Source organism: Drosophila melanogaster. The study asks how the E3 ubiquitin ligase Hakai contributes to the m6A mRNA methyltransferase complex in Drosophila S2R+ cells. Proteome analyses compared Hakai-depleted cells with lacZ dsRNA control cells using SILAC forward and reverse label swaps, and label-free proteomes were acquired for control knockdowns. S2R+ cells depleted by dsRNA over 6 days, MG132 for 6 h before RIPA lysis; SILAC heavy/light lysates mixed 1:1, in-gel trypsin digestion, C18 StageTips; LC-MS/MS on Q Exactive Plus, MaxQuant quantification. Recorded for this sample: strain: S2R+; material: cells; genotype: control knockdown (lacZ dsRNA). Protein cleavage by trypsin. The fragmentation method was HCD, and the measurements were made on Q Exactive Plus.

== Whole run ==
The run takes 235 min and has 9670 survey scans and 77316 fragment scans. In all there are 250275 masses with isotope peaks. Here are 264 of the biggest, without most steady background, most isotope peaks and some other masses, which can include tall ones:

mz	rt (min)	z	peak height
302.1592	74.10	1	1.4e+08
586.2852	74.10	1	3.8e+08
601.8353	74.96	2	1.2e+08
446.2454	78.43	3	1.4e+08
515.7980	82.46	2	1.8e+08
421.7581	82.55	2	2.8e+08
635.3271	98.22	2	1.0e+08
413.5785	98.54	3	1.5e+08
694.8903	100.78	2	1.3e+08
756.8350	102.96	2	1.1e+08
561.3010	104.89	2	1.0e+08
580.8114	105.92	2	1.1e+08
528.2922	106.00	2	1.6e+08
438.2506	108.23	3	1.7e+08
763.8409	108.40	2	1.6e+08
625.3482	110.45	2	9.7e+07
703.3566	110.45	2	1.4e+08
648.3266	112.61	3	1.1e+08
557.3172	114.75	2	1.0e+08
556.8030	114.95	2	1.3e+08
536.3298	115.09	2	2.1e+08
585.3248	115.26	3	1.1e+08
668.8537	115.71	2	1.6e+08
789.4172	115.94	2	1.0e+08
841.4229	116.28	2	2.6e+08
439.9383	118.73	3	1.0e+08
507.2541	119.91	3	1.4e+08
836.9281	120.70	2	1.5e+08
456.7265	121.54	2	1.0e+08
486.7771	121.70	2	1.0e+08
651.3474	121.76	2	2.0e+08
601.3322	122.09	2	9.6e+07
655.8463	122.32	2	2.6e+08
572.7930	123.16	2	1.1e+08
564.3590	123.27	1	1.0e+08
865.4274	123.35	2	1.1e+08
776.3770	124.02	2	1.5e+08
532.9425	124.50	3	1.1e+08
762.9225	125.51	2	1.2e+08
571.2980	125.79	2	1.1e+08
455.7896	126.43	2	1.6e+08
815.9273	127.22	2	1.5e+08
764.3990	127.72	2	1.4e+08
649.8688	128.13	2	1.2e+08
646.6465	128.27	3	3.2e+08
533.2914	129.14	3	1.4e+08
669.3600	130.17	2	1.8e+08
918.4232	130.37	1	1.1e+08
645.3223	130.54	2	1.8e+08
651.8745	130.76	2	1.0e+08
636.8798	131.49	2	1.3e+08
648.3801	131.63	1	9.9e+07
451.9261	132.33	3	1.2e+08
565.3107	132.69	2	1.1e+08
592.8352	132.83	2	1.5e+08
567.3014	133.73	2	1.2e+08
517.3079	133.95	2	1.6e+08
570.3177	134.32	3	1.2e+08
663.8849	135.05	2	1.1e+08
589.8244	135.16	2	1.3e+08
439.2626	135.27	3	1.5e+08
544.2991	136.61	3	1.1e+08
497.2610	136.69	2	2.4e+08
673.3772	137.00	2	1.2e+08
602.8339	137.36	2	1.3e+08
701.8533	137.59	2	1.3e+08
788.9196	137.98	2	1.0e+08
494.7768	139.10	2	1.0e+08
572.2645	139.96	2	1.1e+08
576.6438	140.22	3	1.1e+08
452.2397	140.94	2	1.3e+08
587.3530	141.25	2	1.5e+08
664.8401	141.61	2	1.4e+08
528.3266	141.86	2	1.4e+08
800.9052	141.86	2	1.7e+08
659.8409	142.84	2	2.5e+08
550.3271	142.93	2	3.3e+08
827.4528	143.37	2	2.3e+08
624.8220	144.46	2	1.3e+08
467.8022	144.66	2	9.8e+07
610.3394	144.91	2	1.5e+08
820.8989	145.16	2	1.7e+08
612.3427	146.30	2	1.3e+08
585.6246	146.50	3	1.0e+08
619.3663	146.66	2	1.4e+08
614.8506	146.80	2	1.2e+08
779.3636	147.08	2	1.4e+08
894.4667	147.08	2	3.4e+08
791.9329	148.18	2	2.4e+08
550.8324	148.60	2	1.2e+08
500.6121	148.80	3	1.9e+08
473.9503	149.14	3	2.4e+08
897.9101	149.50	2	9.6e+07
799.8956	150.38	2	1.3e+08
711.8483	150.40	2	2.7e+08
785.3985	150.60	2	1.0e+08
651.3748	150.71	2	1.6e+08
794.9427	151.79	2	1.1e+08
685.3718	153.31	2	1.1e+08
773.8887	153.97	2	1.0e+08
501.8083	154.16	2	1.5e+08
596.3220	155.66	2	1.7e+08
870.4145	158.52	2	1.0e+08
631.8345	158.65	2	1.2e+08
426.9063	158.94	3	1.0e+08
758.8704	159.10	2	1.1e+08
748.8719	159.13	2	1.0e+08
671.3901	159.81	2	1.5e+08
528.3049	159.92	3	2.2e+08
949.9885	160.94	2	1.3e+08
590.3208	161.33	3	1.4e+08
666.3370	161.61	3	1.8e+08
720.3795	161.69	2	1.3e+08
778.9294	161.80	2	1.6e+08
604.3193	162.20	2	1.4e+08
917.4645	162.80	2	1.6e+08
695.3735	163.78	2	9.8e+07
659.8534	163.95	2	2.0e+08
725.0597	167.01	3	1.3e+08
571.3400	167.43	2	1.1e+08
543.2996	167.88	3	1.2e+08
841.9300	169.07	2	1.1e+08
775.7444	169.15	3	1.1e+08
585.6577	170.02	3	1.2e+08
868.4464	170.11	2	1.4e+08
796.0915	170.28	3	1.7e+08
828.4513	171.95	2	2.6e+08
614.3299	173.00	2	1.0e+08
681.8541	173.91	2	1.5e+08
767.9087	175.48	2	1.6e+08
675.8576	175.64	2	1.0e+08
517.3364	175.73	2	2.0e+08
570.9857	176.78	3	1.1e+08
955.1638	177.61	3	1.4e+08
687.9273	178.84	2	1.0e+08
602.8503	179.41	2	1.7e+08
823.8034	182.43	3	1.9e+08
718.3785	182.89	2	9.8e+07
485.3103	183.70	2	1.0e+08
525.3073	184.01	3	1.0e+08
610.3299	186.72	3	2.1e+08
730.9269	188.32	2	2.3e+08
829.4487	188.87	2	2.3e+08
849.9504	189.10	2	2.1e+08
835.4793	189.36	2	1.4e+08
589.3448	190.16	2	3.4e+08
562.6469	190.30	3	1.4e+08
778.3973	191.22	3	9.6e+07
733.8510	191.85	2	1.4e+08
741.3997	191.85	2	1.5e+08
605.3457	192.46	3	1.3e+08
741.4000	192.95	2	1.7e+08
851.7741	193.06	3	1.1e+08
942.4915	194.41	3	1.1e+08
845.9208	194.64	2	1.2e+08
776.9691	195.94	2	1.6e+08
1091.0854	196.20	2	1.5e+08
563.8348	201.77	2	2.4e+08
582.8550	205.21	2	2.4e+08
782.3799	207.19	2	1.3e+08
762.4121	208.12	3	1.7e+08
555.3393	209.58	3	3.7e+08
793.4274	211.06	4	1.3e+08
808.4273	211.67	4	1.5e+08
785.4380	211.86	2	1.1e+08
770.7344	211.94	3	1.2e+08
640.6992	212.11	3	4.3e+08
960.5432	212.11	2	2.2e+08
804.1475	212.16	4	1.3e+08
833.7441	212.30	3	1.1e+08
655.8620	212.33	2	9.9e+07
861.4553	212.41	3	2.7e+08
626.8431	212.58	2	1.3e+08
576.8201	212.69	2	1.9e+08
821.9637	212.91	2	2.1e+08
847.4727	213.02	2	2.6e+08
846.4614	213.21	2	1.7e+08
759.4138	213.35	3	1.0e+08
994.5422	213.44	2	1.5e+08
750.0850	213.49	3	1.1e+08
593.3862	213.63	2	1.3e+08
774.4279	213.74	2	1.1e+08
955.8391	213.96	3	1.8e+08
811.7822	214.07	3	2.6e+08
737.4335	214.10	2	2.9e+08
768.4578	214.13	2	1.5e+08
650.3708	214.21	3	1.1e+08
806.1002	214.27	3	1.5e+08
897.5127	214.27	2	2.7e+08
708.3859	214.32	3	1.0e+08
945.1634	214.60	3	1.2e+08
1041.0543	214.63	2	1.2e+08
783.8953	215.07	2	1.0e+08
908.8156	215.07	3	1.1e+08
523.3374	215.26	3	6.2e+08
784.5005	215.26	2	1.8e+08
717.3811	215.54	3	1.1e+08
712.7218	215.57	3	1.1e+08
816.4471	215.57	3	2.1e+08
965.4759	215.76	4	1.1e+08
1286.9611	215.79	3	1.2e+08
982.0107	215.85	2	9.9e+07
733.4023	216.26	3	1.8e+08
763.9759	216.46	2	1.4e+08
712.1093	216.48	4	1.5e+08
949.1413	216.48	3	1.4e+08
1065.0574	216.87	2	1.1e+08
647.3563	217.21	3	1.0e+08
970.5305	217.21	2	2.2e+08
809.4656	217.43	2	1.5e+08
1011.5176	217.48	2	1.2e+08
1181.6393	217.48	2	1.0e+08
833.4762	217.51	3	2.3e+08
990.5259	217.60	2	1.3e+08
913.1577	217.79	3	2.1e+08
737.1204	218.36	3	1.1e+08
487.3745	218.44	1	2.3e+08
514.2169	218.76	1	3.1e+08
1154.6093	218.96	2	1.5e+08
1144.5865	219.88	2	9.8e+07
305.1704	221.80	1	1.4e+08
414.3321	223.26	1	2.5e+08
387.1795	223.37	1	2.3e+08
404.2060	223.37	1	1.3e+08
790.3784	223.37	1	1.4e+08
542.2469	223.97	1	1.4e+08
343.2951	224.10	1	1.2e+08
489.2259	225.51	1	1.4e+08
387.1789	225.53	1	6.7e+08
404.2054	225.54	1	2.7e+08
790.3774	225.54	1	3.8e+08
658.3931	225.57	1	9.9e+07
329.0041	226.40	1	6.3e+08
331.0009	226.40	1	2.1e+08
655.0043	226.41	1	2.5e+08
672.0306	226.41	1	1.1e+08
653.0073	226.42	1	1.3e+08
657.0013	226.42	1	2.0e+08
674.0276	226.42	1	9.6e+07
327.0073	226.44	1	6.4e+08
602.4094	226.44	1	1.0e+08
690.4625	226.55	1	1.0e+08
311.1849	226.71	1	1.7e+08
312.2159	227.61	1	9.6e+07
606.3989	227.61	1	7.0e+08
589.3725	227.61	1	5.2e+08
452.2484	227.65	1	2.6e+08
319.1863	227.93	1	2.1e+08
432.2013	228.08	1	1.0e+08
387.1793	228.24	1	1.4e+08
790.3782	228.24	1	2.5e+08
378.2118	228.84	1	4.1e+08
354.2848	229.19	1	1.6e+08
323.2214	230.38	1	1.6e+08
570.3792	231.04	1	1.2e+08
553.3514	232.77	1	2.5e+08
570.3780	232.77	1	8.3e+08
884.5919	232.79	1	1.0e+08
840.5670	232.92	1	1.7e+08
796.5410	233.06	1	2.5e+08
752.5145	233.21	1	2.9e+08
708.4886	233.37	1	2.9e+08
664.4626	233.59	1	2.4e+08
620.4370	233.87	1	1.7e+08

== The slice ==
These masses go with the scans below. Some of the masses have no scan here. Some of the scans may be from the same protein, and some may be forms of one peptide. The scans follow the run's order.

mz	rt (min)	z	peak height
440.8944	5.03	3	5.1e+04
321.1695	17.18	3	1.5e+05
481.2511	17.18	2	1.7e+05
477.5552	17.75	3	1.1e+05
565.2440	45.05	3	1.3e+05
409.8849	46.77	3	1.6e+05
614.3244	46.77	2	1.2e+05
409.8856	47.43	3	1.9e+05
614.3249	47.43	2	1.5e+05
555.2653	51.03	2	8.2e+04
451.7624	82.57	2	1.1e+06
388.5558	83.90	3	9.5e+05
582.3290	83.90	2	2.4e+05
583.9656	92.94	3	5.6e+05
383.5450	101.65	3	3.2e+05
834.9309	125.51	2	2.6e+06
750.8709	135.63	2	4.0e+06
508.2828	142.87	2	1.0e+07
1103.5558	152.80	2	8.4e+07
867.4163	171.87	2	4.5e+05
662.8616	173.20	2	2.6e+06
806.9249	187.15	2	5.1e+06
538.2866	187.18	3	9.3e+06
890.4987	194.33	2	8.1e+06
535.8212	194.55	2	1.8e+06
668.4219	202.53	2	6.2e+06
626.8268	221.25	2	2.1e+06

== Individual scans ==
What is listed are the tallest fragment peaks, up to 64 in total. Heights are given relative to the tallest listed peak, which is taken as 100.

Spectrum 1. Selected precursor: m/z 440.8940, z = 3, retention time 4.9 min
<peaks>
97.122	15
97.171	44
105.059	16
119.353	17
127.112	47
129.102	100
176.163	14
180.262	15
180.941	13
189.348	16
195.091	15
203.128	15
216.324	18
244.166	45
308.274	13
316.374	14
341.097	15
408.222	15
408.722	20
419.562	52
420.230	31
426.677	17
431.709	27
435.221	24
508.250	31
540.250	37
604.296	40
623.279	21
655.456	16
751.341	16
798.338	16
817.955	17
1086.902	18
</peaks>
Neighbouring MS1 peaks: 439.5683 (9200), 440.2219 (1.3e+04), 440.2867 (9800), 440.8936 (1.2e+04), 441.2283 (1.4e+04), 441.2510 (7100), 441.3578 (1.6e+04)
Marked peaks: none
Likeliest peptide: no confident match

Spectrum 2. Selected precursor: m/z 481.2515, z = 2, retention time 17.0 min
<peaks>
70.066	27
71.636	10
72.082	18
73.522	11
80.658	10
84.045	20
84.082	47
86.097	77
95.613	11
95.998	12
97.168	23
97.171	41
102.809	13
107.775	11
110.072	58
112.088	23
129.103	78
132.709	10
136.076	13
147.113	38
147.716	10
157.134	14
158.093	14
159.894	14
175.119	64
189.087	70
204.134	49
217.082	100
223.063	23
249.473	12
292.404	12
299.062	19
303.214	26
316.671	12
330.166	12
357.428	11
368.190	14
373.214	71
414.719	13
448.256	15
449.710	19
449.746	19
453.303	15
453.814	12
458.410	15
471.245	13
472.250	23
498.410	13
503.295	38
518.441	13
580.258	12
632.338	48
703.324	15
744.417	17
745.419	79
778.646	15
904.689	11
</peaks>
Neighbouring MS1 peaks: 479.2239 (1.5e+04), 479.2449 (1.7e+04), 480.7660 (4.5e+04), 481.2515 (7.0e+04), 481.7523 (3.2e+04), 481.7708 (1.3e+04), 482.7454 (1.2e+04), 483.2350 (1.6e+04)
Marked peaks: 84.05 is E-H2O immonium, 84.08 is K-NH3 immonium, 86.10 is L/I immonium, 112.09 is R-NH3 immonium, 158.09 is y1-NH3, 175.12 is y1, 189.09 is a2, 217.08 is b2, 303.21 is y2, 316.67 is y5^2, 330.17 is b3, 373.21 is y6^2, 472.25 is parent-H2O^2, 503.30 is y4, 632.34 is y5, 745.42 is y6
Likeliest peptide: SELEAEKR
Probability: 98%
Competing matches: none

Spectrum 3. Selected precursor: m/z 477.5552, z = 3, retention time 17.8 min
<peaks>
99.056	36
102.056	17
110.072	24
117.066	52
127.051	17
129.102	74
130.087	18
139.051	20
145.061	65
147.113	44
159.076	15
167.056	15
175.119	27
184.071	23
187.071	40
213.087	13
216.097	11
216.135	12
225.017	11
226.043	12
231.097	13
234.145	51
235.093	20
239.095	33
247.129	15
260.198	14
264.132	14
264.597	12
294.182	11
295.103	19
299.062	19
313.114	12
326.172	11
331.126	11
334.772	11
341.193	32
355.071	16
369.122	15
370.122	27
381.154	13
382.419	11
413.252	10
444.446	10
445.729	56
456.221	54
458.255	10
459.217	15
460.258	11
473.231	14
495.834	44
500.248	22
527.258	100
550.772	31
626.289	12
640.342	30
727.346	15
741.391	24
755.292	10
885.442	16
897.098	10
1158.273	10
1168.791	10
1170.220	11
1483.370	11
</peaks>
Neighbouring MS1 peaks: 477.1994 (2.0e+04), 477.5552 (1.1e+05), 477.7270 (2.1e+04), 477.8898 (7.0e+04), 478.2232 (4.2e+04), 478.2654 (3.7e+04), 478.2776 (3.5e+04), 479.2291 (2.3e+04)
Marked peaks: none
Likeliest peptide: unassigned

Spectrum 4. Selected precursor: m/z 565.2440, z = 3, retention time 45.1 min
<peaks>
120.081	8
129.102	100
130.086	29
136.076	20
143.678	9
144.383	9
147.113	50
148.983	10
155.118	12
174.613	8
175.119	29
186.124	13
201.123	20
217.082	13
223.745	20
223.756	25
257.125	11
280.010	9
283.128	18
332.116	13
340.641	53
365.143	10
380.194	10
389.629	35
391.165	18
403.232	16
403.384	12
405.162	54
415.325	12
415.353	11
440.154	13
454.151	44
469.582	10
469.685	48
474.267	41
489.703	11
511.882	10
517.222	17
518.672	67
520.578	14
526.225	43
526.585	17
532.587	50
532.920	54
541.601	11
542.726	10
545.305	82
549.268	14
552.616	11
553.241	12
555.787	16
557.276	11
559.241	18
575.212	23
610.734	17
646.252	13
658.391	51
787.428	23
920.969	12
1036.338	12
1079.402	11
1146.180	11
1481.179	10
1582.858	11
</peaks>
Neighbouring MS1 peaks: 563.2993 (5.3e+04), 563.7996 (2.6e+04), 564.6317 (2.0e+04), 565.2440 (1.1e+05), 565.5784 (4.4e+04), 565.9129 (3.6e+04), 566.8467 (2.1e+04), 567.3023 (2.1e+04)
Marked peaks: 129.10 is y1-H2O, 130.09 is y1-NH3, 147.11 is y1, 201.12 is y2-NH3, 257.13 is int(AAN), 283.13 is b5-H3PO4^2, 332.12 is b5^2, 340.64 is b6-H3PO4^2, 389.63 is b6^2, 403.23 is y4, 405.16 is b7-H3PO4^2, 454.15 is b7^2, 469.69 is b8-H3PO4^2, 474.27 is y5, 518.67 is b8^2, 526.23 is b9-H3PO4^2, 532.59 is parent-H3PO4^3, 532.92 is parent-H3PO4^3 M+1, 545.31 is y6, 559.24 is parent-H2O^3, 575.21 is b9^2, 610.73 is b10^2, 646.25 is b11^2, 658.39 is y7, 787.43 is y8, 1036.34 is b8
Likeliest peptide: S[Phospho]RSHDDEELAANAAK
Probability: 70%
Competing matches: SRS[Phospho]HDDEELAANAAK, probability 30%
The fragments leave the site open.

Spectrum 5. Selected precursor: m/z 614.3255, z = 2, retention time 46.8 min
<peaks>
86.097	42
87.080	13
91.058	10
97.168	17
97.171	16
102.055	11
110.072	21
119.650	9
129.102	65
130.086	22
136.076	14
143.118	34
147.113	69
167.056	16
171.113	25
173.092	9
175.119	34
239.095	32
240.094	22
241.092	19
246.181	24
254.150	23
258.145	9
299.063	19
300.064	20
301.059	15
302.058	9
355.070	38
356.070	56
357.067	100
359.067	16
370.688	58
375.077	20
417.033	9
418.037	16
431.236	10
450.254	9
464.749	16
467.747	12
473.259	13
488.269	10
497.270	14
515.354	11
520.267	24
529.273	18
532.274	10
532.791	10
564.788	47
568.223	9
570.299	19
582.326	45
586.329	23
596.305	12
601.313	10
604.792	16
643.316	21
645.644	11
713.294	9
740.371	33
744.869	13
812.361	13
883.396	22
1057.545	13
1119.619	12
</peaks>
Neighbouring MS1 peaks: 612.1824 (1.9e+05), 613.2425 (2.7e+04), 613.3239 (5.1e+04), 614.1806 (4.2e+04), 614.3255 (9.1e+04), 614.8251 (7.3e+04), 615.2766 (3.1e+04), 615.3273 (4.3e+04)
Marked peaks: 102.06 is E immonium, 110.07 is H immonium, 129.10 is y1-H2O, 130.09 is y1-NH3, 143.12 is a2, 147.11 is y1, 171.11 is b2, 246.18 is y2, 464.75 is y8^2, 497.27 is y9-CH4SO^2, 515.35 is y5, 520.27 is y9-H2O^2, 529.27 is y9^2, 532.79 is y10-CH4SO^2, 564.79 is y10^2, 582.33 is parent-CH4SO^2, 713.29 is b6, 812.36 is b7, 883.40 is b8, 1057.55 is y9
Likeliest peptide: VAEM[Oxidation]EHVAVVK
Probability: 99%
Competing matches: none

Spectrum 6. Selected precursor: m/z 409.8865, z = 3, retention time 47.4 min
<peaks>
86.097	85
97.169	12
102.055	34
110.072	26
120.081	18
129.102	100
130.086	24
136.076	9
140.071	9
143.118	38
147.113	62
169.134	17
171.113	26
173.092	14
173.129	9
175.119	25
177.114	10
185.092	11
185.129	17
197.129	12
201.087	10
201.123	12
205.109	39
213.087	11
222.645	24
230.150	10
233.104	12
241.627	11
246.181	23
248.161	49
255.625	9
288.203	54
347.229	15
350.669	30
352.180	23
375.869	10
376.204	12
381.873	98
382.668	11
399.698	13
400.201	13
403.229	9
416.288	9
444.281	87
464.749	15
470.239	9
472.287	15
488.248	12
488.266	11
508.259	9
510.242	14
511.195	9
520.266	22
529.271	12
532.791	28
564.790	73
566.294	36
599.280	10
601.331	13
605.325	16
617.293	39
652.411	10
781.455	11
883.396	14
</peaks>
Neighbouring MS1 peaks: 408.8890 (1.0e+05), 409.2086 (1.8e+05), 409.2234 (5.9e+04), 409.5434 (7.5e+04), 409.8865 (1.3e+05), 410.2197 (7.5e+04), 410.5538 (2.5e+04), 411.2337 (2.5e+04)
Same neutral mass as scan 5, at another charge. Shared peaks include scan 5's b2, b8, y1, y2, y8^2, y9^2 and y10^2.
Marked peaks: 102.06 is E immonium, 110.07 is H immonium, 129.10 is y1-H2O, 130.09 is y1-NH3, 143.12 is a2, 147.11 is y1, 171.11 is b2, 173.13 is y3^2, 246.18 is y2, 416.29 is y4, 464.75 is y8^2, 520.27 is y9-H2O^2, 529.27 is y9^2, 532.79 is y10-CH4SO^2, 564.79 is y10^2, 652.41 is y6, 781.46 is y7, 883.40 is b8
Likeliest peptide: VAEM[Oxidation]EHVAVVK
Probability: 99%
Competing matches: none

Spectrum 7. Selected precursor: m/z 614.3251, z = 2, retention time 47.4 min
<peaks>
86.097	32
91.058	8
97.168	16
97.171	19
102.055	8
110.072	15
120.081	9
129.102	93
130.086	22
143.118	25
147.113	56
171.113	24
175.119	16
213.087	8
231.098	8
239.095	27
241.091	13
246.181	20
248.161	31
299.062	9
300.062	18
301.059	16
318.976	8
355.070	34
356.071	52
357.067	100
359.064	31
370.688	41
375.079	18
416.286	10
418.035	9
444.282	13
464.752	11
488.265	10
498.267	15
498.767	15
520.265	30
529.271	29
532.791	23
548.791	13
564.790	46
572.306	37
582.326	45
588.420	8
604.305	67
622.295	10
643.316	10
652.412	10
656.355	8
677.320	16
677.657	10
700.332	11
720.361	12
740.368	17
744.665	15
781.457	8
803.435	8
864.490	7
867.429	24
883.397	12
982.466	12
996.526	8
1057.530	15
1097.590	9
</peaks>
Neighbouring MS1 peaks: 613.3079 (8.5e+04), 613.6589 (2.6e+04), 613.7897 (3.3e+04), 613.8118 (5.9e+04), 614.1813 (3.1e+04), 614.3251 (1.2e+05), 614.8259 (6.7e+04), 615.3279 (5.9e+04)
The same precursor as scan 5. Shared peaks include that scan's b2, b8, y1, y2, y8^2, y9, y9^2 and y10^2.
Marked peaks: 102.06 is E immonium, 110.07 is H immonium, 129.10 is y1-H2O, 130.09 is y1-NH3, 143.12 is a2, 147.11 is y1, 171.11 is b2, 246.18 is y2, 416.29 is y4, 464.75 is y8^2, 520.27 is y9-H2O^2, 529.27 is y9^2, 532.79 is y10-CH4SO^2, 564.79 is y10^2, 582.33 is parent-CH4SO^2, 652.41 is y6, 781.46 is y7, 864.49 is y8-CH4SO, 883.40 is b8, 982.47 is b9, 1057.53 is y9
Likeliest peptide: VAEM[Oxidation]EHVAVVK
Probability: 99%
Competing matches: none

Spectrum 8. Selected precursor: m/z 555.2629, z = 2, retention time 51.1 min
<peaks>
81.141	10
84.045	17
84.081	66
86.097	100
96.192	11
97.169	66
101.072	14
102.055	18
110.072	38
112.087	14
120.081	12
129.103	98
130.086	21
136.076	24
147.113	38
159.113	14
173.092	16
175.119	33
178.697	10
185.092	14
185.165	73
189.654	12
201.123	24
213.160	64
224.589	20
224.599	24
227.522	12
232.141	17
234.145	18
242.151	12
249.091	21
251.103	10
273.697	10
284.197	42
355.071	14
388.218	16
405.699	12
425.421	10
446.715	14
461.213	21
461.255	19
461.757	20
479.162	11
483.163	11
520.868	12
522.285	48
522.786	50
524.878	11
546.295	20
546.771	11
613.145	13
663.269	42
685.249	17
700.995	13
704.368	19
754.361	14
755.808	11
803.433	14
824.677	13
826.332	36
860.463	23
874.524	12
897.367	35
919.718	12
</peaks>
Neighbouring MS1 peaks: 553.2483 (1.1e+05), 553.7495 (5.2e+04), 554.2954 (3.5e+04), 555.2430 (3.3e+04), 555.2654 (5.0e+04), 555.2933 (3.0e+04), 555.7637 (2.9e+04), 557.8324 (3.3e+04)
Marked peaks: none
Likeliest peptide: unassigned

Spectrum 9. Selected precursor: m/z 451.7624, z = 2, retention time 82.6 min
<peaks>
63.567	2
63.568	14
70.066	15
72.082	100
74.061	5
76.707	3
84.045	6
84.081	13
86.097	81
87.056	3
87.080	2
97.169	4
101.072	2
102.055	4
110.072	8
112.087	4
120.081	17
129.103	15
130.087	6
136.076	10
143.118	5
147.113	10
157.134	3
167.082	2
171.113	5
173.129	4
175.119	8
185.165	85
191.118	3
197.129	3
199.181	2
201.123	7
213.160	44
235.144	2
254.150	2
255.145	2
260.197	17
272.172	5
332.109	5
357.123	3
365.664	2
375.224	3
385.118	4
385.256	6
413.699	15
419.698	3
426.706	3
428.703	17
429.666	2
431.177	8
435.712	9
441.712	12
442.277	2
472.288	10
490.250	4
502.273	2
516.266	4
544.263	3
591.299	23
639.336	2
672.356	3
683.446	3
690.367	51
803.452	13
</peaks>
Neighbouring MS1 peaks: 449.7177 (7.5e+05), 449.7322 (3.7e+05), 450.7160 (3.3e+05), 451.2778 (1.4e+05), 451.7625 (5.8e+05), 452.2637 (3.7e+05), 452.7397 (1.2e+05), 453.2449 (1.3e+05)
Marked peaks: 72.08 is V immonium, 74.06 is T immonium, 84.08 is K-NH3 immonium, 86.10 is L/I immonium, 129.10 is y1-H2O, 130.09 is y1-NH3, 147.11 is y1, 173.13 is int(VT-CO), 185.17 is a2, 201.12 is int(VT), 213.16 is b2, 260.20 is y2, 332.11 is int(TDD), 375.22 is y3, 431.18 is int(VTDD), 490.25 is y4, 591.30 is y5, 672.36 is y6-H2O, 690.37 is y6, 803.45 is y7
Likeliest peptide: VLVTDDIK
Probability: 99%
Competing matches: none

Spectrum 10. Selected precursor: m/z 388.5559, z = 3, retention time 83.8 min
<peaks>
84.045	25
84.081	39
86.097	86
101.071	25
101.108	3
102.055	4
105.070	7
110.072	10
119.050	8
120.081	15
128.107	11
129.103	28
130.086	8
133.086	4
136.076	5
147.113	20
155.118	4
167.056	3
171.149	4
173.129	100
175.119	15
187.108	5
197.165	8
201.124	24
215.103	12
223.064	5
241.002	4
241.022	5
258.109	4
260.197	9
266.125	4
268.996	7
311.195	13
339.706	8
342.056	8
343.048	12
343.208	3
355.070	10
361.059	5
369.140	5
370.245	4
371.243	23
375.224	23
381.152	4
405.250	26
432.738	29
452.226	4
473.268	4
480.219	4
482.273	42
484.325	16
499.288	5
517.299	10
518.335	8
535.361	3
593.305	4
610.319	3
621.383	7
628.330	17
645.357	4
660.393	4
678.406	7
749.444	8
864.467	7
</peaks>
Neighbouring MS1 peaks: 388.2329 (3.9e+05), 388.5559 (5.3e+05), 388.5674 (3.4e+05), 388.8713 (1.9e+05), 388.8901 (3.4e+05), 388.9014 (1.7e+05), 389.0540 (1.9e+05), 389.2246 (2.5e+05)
Marked peaks: 86.10 is L/I immonium, 110.07 is H immonium, 173.13 is a2, 175.12 is y1, 187.11 is int(VD-CO), 201.12 is b2, 215.10 is int(VD), 266.13 is int(AGH), 311.20 is y5^2, 339.71 is y6^2, 371.24 is y3, 375.22 is y7^2, 381.15 is int(DAGH), 432.74 is y8^2, 473.27 is y9-H2O^2, 482.27 is y9^2, 484.33 is y4, 621.38 is y5, 678.41 is y6, 749.44 is y7, 864.47 is y8
Likeliest peptide: TVVDAGHLPVR
Probability: 99%
Competing matches: none

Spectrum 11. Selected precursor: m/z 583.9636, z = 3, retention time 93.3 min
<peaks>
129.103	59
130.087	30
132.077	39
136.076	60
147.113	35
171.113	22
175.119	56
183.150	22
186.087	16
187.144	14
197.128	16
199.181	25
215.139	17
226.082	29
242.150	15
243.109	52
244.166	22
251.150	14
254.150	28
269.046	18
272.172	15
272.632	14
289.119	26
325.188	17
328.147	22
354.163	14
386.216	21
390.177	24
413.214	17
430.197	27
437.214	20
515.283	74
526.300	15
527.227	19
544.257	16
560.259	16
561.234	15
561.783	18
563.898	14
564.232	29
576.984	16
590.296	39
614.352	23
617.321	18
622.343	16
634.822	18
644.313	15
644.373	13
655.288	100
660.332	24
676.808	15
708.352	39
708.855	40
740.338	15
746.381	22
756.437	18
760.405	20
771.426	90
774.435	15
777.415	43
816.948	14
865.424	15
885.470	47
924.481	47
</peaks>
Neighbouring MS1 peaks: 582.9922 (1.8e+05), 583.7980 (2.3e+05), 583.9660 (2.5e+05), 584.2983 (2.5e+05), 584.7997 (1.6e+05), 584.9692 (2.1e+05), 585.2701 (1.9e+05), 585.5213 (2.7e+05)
Marked peaks: 129.10 is y1-H2O, 130.09 is y1-NH3, 147.11 is y1, 251.15 is b2, 325.19 is int(PLN), 328.15 is b5^2, 386.22 is y7^2, 527.23 is b4, 655.29 is b5, 771.43 is y7, 865.42 is b7, 885.47 is y8
Likeliest peptide: HLEM[Oxidation]QPLNPPSTLEK
Probability: 70%
Competing matches: anything else, probability 30%

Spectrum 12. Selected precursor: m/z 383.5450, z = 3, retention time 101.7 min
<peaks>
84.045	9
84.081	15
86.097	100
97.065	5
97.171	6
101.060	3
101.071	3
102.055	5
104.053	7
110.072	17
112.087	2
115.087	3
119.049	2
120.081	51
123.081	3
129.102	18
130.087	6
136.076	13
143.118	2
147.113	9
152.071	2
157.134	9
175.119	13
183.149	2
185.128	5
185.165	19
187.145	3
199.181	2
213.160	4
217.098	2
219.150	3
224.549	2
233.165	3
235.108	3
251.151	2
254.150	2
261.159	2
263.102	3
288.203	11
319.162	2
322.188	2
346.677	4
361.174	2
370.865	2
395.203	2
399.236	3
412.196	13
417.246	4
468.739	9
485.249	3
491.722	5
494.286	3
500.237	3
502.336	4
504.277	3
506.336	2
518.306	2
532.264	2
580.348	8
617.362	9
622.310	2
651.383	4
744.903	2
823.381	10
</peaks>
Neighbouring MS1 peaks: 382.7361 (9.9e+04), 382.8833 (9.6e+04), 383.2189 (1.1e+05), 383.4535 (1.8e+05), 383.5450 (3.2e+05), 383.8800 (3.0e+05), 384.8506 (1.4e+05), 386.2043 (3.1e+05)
Marked peaks: 86.10 is L/I immonium, 110.07 is H immonium, 112.09 is R-NH3 immonium, 120.08 is F immonium, 136.08 is Y immonium, 175.12 is y1, 185.17 is a2, 213.16 is b2, 322.19 is y2, 412.20 is y7^2, 468.74 is y8^2, 485.25 is y3, 622.31 is y4, 823.38 is y7
Likeliest peptide: LVIGGSHYFR
Probability: 99%
Competing matches: none

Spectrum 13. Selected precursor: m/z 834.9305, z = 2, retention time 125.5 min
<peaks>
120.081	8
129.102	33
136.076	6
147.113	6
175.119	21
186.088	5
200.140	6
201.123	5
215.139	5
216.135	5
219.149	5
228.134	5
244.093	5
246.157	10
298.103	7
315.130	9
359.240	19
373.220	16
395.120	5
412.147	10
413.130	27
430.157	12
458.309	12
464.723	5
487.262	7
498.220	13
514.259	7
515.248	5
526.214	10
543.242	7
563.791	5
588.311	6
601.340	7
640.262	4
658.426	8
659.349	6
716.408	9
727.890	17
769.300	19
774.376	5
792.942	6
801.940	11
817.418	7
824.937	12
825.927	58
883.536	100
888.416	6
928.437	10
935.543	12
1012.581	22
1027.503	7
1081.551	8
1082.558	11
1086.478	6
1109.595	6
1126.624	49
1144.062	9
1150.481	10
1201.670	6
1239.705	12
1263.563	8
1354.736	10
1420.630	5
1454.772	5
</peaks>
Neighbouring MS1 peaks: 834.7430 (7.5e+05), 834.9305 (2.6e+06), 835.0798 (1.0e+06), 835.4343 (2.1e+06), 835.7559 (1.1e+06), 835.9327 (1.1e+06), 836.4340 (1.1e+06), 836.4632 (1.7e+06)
Marked peaks: 175.12 is y1, 186.09 is b2, 200.14 is int(IN-CO), 201.12 is int(SL), 228.13 is int(IN), 244.09 is int(NE), 246.16 is y2, 298.10 is b3-NH3, 315.13 is b3, 359.24 is y3, 412.15 is b4-H2O, 413.13 is b4-NH3, 430.16 is b4, 458.31 is y4, 515.25 is a5, 526.21 is b5-NH3, 543.24 is b5, 640.26 is b6-NH3, 658.43 is y6, 769.30 is b7-NH3, 825.93 is parent-H2O^2, 883.54 is y8, 1012.58 is y9, 1109.60 is y10-NH3, 1126.62 is y10, 1239.71 is y11, 1354.74 is y12
Likeliest peptide: QGEDINEPQSLVLAR
Probability: 99%
Competing matches: none

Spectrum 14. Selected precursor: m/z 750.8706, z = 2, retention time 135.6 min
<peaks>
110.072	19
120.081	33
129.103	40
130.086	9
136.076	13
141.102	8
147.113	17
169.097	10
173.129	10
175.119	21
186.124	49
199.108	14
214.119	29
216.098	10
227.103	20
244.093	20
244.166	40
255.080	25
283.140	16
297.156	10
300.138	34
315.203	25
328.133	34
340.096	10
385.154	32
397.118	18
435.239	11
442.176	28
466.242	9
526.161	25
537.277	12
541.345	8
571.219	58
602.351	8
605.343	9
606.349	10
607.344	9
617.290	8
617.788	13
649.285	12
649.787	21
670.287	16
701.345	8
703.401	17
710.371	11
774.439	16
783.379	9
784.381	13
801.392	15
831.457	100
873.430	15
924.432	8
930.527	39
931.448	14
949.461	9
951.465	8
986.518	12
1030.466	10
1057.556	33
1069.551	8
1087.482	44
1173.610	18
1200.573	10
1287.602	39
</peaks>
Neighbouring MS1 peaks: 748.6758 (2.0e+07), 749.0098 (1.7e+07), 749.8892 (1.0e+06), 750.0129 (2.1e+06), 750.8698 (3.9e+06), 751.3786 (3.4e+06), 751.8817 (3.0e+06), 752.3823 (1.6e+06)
Marked peaks: 129.10 is y1-H2O, 130.09 is y1-NH3, 147.11 is y1, 214.12 is int(VGG), 244.09 is int(GGE), 244.17 is y2, 300.14 is a2, 315.20 is y3, 328.13 is b2, 385.15 is b3, 442.18 is b4, 571.22 is b5, 602.35 is y6, 670.29 is b6, 703.40 is y7, 774.44 is y8, 831.46 is y9, 930.53 is y10, 1173.61 is y13
Likeliest peptide: C[Nethylmaleimide]VGGEVGATSSLAPK
Probability: 99%
Competing matches: none

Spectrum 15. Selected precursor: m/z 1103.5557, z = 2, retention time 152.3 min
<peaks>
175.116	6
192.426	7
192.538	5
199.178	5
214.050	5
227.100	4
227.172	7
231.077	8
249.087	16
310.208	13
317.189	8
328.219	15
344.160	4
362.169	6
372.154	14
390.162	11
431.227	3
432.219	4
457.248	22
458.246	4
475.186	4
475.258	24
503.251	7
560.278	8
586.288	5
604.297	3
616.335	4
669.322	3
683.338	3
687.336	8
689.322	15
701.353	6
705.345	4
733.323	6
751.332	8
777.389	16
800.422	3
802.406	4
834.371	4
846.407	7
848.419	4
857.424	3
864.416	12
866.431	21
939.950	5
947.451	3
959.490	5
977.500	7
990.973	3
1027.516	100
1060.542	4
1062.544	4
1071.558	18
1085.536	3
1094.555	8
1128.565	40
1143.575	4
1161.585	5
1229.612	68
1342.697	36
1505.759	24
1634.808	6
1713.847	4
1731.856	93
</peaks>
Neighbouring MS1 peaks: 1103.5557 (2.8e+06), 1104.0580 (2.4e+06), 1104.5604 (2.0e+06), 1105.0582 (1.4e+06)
Marked peaks: none
Likeliest peptide: unassigned

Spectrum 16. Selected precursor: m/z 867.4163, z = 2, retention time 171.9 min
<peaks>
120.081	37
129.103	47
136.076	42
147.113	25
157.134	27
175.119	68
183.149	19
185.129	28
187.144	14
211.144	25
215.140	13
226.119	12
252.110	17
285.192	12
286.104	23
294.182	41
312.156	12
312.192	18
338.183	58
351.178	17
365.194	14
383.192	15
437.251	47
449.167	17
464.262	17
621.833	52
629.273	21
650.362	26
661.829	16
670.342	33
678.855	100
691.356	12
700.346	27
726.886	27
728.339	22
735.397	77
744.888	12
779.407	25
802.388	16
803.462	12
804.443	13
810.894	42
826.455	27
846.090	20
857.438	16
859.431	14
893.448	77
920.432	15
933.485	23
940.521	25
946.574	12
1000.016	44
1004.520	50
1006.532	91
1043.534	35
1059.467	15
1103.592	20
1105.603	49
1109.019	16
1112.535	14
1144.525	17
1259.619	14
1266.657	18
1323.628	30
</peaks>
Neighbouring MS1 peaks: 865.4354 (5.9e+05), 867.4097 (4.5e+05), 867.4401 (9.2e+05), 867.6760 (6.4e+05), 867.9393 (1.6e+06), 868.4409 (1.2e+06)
Marked peaks: 136.08 is Y immonium, 175.12 is y1, 286.10 is b3-H2O, 449.17 is b4-H2O, 691.36 is y5, 804.44 is y6, 933.49 is y7, 940.52 is y8-CH4SO, 1004.52 is y8, 1103.59 is y9, 1266.66 is y10
Likeliest peptide: DTSYYVAELQM[Oxidation]LQR at M+1
Probability: 99%
Competing matches: none

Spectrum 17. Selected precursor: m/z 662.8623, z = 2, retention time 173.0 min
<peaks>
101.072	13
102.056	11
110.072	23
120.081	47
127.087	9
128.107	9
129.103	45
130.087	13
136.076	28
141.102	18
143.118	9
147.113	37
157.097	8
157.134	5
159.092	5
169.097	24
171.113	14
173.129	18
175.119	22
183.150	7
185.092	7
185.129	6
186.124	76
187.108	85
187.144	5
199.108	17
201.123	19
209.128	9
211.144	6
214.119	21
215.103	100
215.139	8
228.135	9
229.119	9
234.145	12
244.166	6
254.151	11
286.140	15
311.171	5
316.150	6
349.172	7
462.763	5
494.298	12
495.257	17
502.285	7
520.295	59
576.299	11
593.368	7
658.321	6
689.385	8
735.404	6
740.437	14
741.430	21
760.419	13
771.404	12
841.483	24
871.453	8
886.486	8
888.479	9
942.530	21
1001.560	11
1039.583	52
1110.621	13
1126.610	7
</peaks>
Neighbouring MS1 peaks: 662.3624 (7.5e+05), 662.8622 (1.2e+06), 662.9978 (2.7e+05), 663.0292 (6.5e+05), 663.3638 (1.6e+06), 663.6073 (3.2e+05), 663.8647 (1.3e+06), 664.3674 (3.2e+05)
Marked peaks: 120.08 is F immonium, 129.10 is y1-H2O, 130.09 is y1-NH3, 141.10 is int(AP-CO), 143.12 is int(VA-CO), 147.11 is y1, 169.10 is int(AP), 171.11 is int(VA), 173.13 is int(VT-CO), 187.11 is a2, 199.11 is int(PT), 201.12 is int(VT), 215.10 is b2, 286.14 is b3, 462.76 is y8-H2O^2, 494.30 is y4, 495.26 is int(FVTF), 520.30 is y9^2, 593.37 is y5, 740.44 is y6, 841.48 is y7, 942.53 is y8, 1039.58 is y9, 1110.62 is y10
Likeliest peptide: DVAPTTFVTFVK
Probability: 99%
Competing matches: none

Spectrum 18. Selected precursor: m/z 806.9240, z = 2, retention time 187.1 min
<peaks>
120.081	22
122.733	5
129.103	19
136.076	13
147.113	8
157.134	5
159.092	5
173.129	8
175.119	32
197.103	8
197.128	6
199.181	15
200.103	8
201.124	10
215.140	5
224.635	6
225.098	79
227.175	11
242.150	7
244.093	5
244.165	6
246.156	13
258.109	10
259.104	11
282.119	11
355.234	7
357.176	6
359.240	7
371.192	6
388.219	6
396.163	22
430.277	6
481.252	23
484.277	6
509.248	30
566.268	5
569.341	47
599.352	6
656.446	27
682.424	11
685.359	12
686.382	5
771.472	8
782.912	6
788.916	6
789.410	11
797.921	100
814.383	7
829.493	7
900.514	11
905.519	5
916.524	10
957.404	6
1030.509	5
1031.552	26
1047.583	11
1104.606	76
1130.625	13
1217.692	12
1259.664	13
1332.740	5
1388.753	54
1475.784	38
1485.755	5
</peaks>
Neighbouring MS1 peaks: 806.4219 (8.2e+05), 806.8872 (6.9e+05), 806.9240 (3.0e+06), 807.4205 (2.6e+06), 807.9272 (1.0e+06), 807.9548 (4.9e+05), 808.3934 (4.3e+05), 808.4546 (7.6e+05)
Marked peaks: 120.08 is F immonium, 175.12 is y1, 197.10 is a2, 199.18 is int(IL-CO), 225.10 is b2, 227.18 is int(IL), 246.16 is y2, 259.10 is int(SGN), 282.12 is b3, 357.18 is b7^2, 359.24 is y3, 396.16 is b4, 430.28 is y4, 481.25 is a5, 509.25 is b5, 566.27 is b6, 656.45 is y6, 771.47 is y7, 797.92 is parent-H2O^2, 900.51 is y8, 957.40 is b9, 1047.58 is y9, 1104.61 is y10, 1217.69 is y11, 1388.75 is y13, 1475.78 is y14
Likeliest peptide: HSGNIGFEDILAIAR
Probability: 99%
Competing matches: none

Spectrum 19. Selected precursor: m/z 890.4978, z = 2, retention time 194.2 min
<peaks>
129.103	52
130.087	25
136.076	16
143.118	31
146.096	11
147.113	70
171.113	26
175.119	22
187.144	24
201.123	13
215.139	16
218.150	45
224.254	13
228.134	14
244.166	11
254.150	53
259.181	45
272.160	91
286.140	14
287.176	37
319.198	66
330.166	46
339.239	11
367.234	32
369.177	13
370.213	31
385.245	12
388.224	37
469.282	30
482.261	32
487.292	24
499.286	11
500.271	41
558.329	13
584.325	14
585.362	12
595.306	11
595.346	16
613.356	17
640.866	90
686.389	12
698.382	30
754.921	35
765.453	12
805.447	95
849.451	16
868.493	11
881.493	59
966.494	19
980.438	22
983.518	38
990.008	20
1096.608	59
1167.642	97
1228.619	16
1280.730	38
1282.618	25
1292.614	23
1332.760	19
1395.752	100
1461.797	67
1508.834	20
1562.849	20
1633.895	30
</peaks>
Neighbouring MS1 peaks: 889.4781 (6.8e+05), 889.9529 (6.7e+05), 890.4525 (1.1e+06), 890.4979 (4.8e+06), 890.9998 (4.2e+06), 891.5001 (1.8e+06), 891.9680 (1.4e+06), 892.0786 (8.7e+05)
Marked peaks: none
Likeliest peptide: not identified

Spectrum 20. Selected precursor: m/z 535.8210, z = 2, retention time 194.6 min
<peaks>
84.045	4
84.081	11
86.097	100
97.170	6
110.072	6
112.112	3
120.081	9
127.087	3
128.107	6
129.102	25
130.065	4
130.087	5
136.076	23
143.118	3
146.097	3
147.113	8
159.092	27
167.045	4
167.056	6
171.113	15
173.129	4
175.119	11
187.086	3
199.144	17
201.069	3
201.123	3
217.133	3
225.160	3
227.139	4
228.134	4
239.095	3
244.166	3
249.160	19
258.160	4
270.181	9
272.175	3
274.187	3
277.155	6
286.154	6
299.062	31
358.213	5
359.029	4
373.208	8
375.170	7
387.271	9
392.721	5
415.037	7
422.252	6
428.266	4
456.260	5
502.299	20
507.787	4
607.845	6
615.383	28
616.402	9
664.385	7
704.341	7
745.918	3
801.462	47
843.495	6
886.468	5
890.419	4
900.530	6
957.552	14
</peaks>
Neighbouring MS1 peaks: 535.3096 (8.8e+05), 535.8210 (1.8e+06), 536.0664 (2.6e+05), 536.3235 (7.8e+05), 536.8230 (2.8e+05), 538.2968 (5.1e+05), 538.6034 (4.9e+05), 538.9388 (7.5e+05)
Marked peaks: 86.10 is L/I immonium, 143.12 is a2, 159.09 is W immonium, 171.11 is b2, 175.12 is y1, 258.16 is int(VW-CO), 270.18 is b3, 274.19 is y2, 286.15 is int(VW), 387.27 is y3, 392.72 is y6-NH3^2, 428.27 is a4, 456.26 is b4, 502.30 is y4, 615.38 is y5, 801.46 is y6, 900.53 is y7, 957.55 is y8
Likeliest peptide: LGVWLDLVR
Probability: 99%
Competing matches: none

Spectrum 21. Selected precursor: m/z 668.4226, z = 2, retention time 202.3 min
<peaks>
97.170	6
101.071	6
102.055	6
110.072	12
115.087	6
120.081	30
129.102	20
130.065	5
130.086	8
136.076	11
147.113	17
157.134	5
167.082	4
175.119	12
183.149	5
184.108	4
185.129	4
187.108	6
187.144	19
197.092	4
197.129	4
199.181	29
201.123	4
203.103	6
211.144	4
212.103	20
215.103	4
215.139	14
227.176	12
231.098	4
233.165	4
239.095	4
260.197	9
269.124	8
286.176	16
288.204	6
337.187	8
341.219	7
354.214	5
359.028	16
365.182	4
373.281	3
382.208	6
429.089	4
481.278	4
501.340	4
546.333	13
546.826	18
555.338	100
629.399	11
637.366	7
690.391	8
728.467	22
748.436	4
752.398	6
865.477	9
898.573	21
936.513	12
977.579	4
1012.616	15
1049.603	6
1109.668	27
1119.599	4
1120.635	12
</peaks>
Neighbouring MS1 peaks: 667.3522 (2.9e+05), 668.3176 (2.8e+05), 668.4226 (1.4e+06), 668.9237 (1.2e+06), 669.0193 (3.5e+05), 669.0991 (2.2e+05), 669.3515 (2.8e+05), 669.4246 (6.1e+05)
Marked peaks: 101.07 is Q immonium, 129.10 is y1-H2O, 130.09 is y1-NH3, 147.11 is y1, 183.15 is int(LP-CO), 184.11 is int(PN-CO), 199.18 is a2, 211.14 is int(LP), 212.10 is int(PN), 227.18 is b2, 260.20 is y2, 269.12 is int(PNG), 341.22 is int(LVQ), 373.28 is y3, 382.21 is int(LPNG), 481.28 is int(PNGLV), 501.34 is y4, 546.83 is y10-NH3^2, 555.34 is y10^2, 629.40 is y5, 728.47 is y6, 898.57 is y8, 1012.62 is y9, 1109.67 is y10
Likeliest peptide: LLPNGLVQQLLK
Probability: 99%
Competing matches: none

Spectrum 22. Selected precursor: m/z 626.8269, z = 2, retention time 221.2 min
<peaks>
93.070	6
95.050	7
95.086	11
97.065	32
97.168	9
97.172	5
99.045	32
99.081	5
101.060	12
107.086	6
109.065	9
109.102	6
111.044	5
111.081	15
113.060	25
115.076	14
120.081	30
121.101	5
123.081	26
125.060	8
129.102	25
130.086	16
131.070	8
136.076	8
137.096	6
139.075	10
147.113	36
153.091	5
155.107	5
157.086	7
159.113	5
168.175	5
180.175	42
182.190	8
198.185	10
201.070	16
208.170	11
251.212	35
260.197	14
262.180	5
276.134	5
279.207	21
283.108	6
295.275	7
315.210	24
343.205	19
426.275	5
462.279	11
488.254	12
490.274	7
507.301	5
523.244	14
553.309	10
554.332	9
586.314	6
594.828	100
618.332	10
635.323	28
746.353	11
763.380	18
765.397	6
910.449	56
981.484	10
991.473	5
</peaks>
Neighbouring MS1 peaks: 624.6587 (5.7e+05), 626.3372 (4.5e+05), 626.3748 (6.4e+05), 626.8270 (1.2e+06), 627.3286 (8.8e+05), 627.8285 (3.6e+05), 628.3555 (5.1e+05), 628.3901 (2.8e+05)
Marked peaks: 120.08 is F immonium, 129.10 is y1-H2O, 130.09 is y1-NH3, 147.11 is y1, 260.20 is y2, 554.33 is b6-CH4SO, 594.83 is parent-CH4SO^2, 618.33 is b6, 635.32 is y4, 910.45 is y6, 981.48 is y7
Likeliest peptide: ALSAM[Oxidation]KC[Nethylmaleimide]FLK
Probability: 50%
Competing matches: anything else, probability 50%

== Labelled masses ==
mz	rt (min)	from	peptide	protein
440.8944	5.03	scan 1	unassigned	-
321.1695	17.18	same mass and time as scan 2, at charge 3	SELEAEKR	neb
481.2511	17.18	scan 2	SELEAEKR	neb
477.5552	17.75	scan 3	unassigned	-
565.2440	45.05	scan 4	S[Phospho]RSHDDEELAANAAK (site uncertain)	MED24
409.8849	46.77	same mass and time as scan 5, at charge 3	VAEM[Oxidation]EHVAVVK	LD23158p (Q9VYW5)
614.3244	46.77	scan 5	VAEM[Oxidation]EHVAVVK	LD23158p (Q9VYW5)
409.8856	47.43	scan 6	VAEM[Oxidation]EHVAVVK	LD23158p (Q9VYW5)
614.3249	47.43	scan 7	VAEM[Oxidation]EHVAVVK	LD23158p (Q9VYW5)
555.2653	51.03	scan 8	unassigned	-
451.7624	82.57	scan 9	VLVTDDIK	MED24
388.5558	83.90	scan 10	TVVDAGHLPVR	MED24
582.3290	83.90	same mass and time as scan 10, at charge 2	TVVDAGHLPVR	MED24
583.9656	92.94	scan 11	HLEM[Oxidation]QPLNPPSTLEK (uncertain)	MED24, if the peptide is right
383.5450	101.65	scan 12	LVIGGSHYFR	neb
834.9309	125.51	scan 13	QGEDINEPQSLVLAR	MED24
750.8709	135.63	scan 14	C[Nethylmaleimide]VGGEVGATSSLAPK	RpL12
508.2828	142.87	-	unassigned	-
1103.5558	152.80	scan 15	unassigned	-
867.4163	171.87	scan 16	DTSYYVAELQM[Oxidation]LQR at M+1	MED24
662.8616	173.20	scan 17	DVAPTTFVTFVK	LD23158p (Q9VYW5)
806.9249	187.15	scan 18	HSGNIGFEDILAIAR	RpL12
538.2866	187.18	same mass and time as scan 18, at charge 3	HSGNIGFEDILAIAR	RpL12
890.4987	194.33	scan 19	unassigned	-
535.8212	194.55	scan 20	LGVWLDLVR	neb
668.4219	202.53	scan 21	LLPNGLVQQLLK	MED24
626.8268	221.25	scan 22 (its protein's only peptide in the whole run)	ALSAM[Oxidation]KC[Nethylmaleimide]FLK (uncertain)	Isoform B of Probable phosphorylase b kinase regulatory subunit beta (Q9VLS1-2), if the peptide is right (rests on one peptide)

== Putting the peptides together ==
- Scans 2, 12 and 20: 3 peptides of Kinesin-like protein (neb, Q7JMZ1). These scans cover residues 728-737, 772-779 and 923-931 of its 1121 residues.
- Scans 4, 9, 10, 13, 16 and 21: 6 peptides of Mediator of RNA polymerase II transcription subunit 24 (MED24, Q9VSF2). These scans cover residues 261-274, 706-716, 785-799, 827-841 and 936-955 of its 993 residues. Scan 11 may belong here too.
- Scans 5, 6, 7 and 17: 2 peptides of LD23158p (Dmel\CG2247, Q9VYW5). These scans cover residues 398-408 and 1017-1028 of its 1048 residues.
- Scans 14 and 18: 2 peptides of Large ribosomal subunit protein uL11 (RpL12, Q4V5X9). These scans cover residues 159-173 and 242-256 of its 307 residues.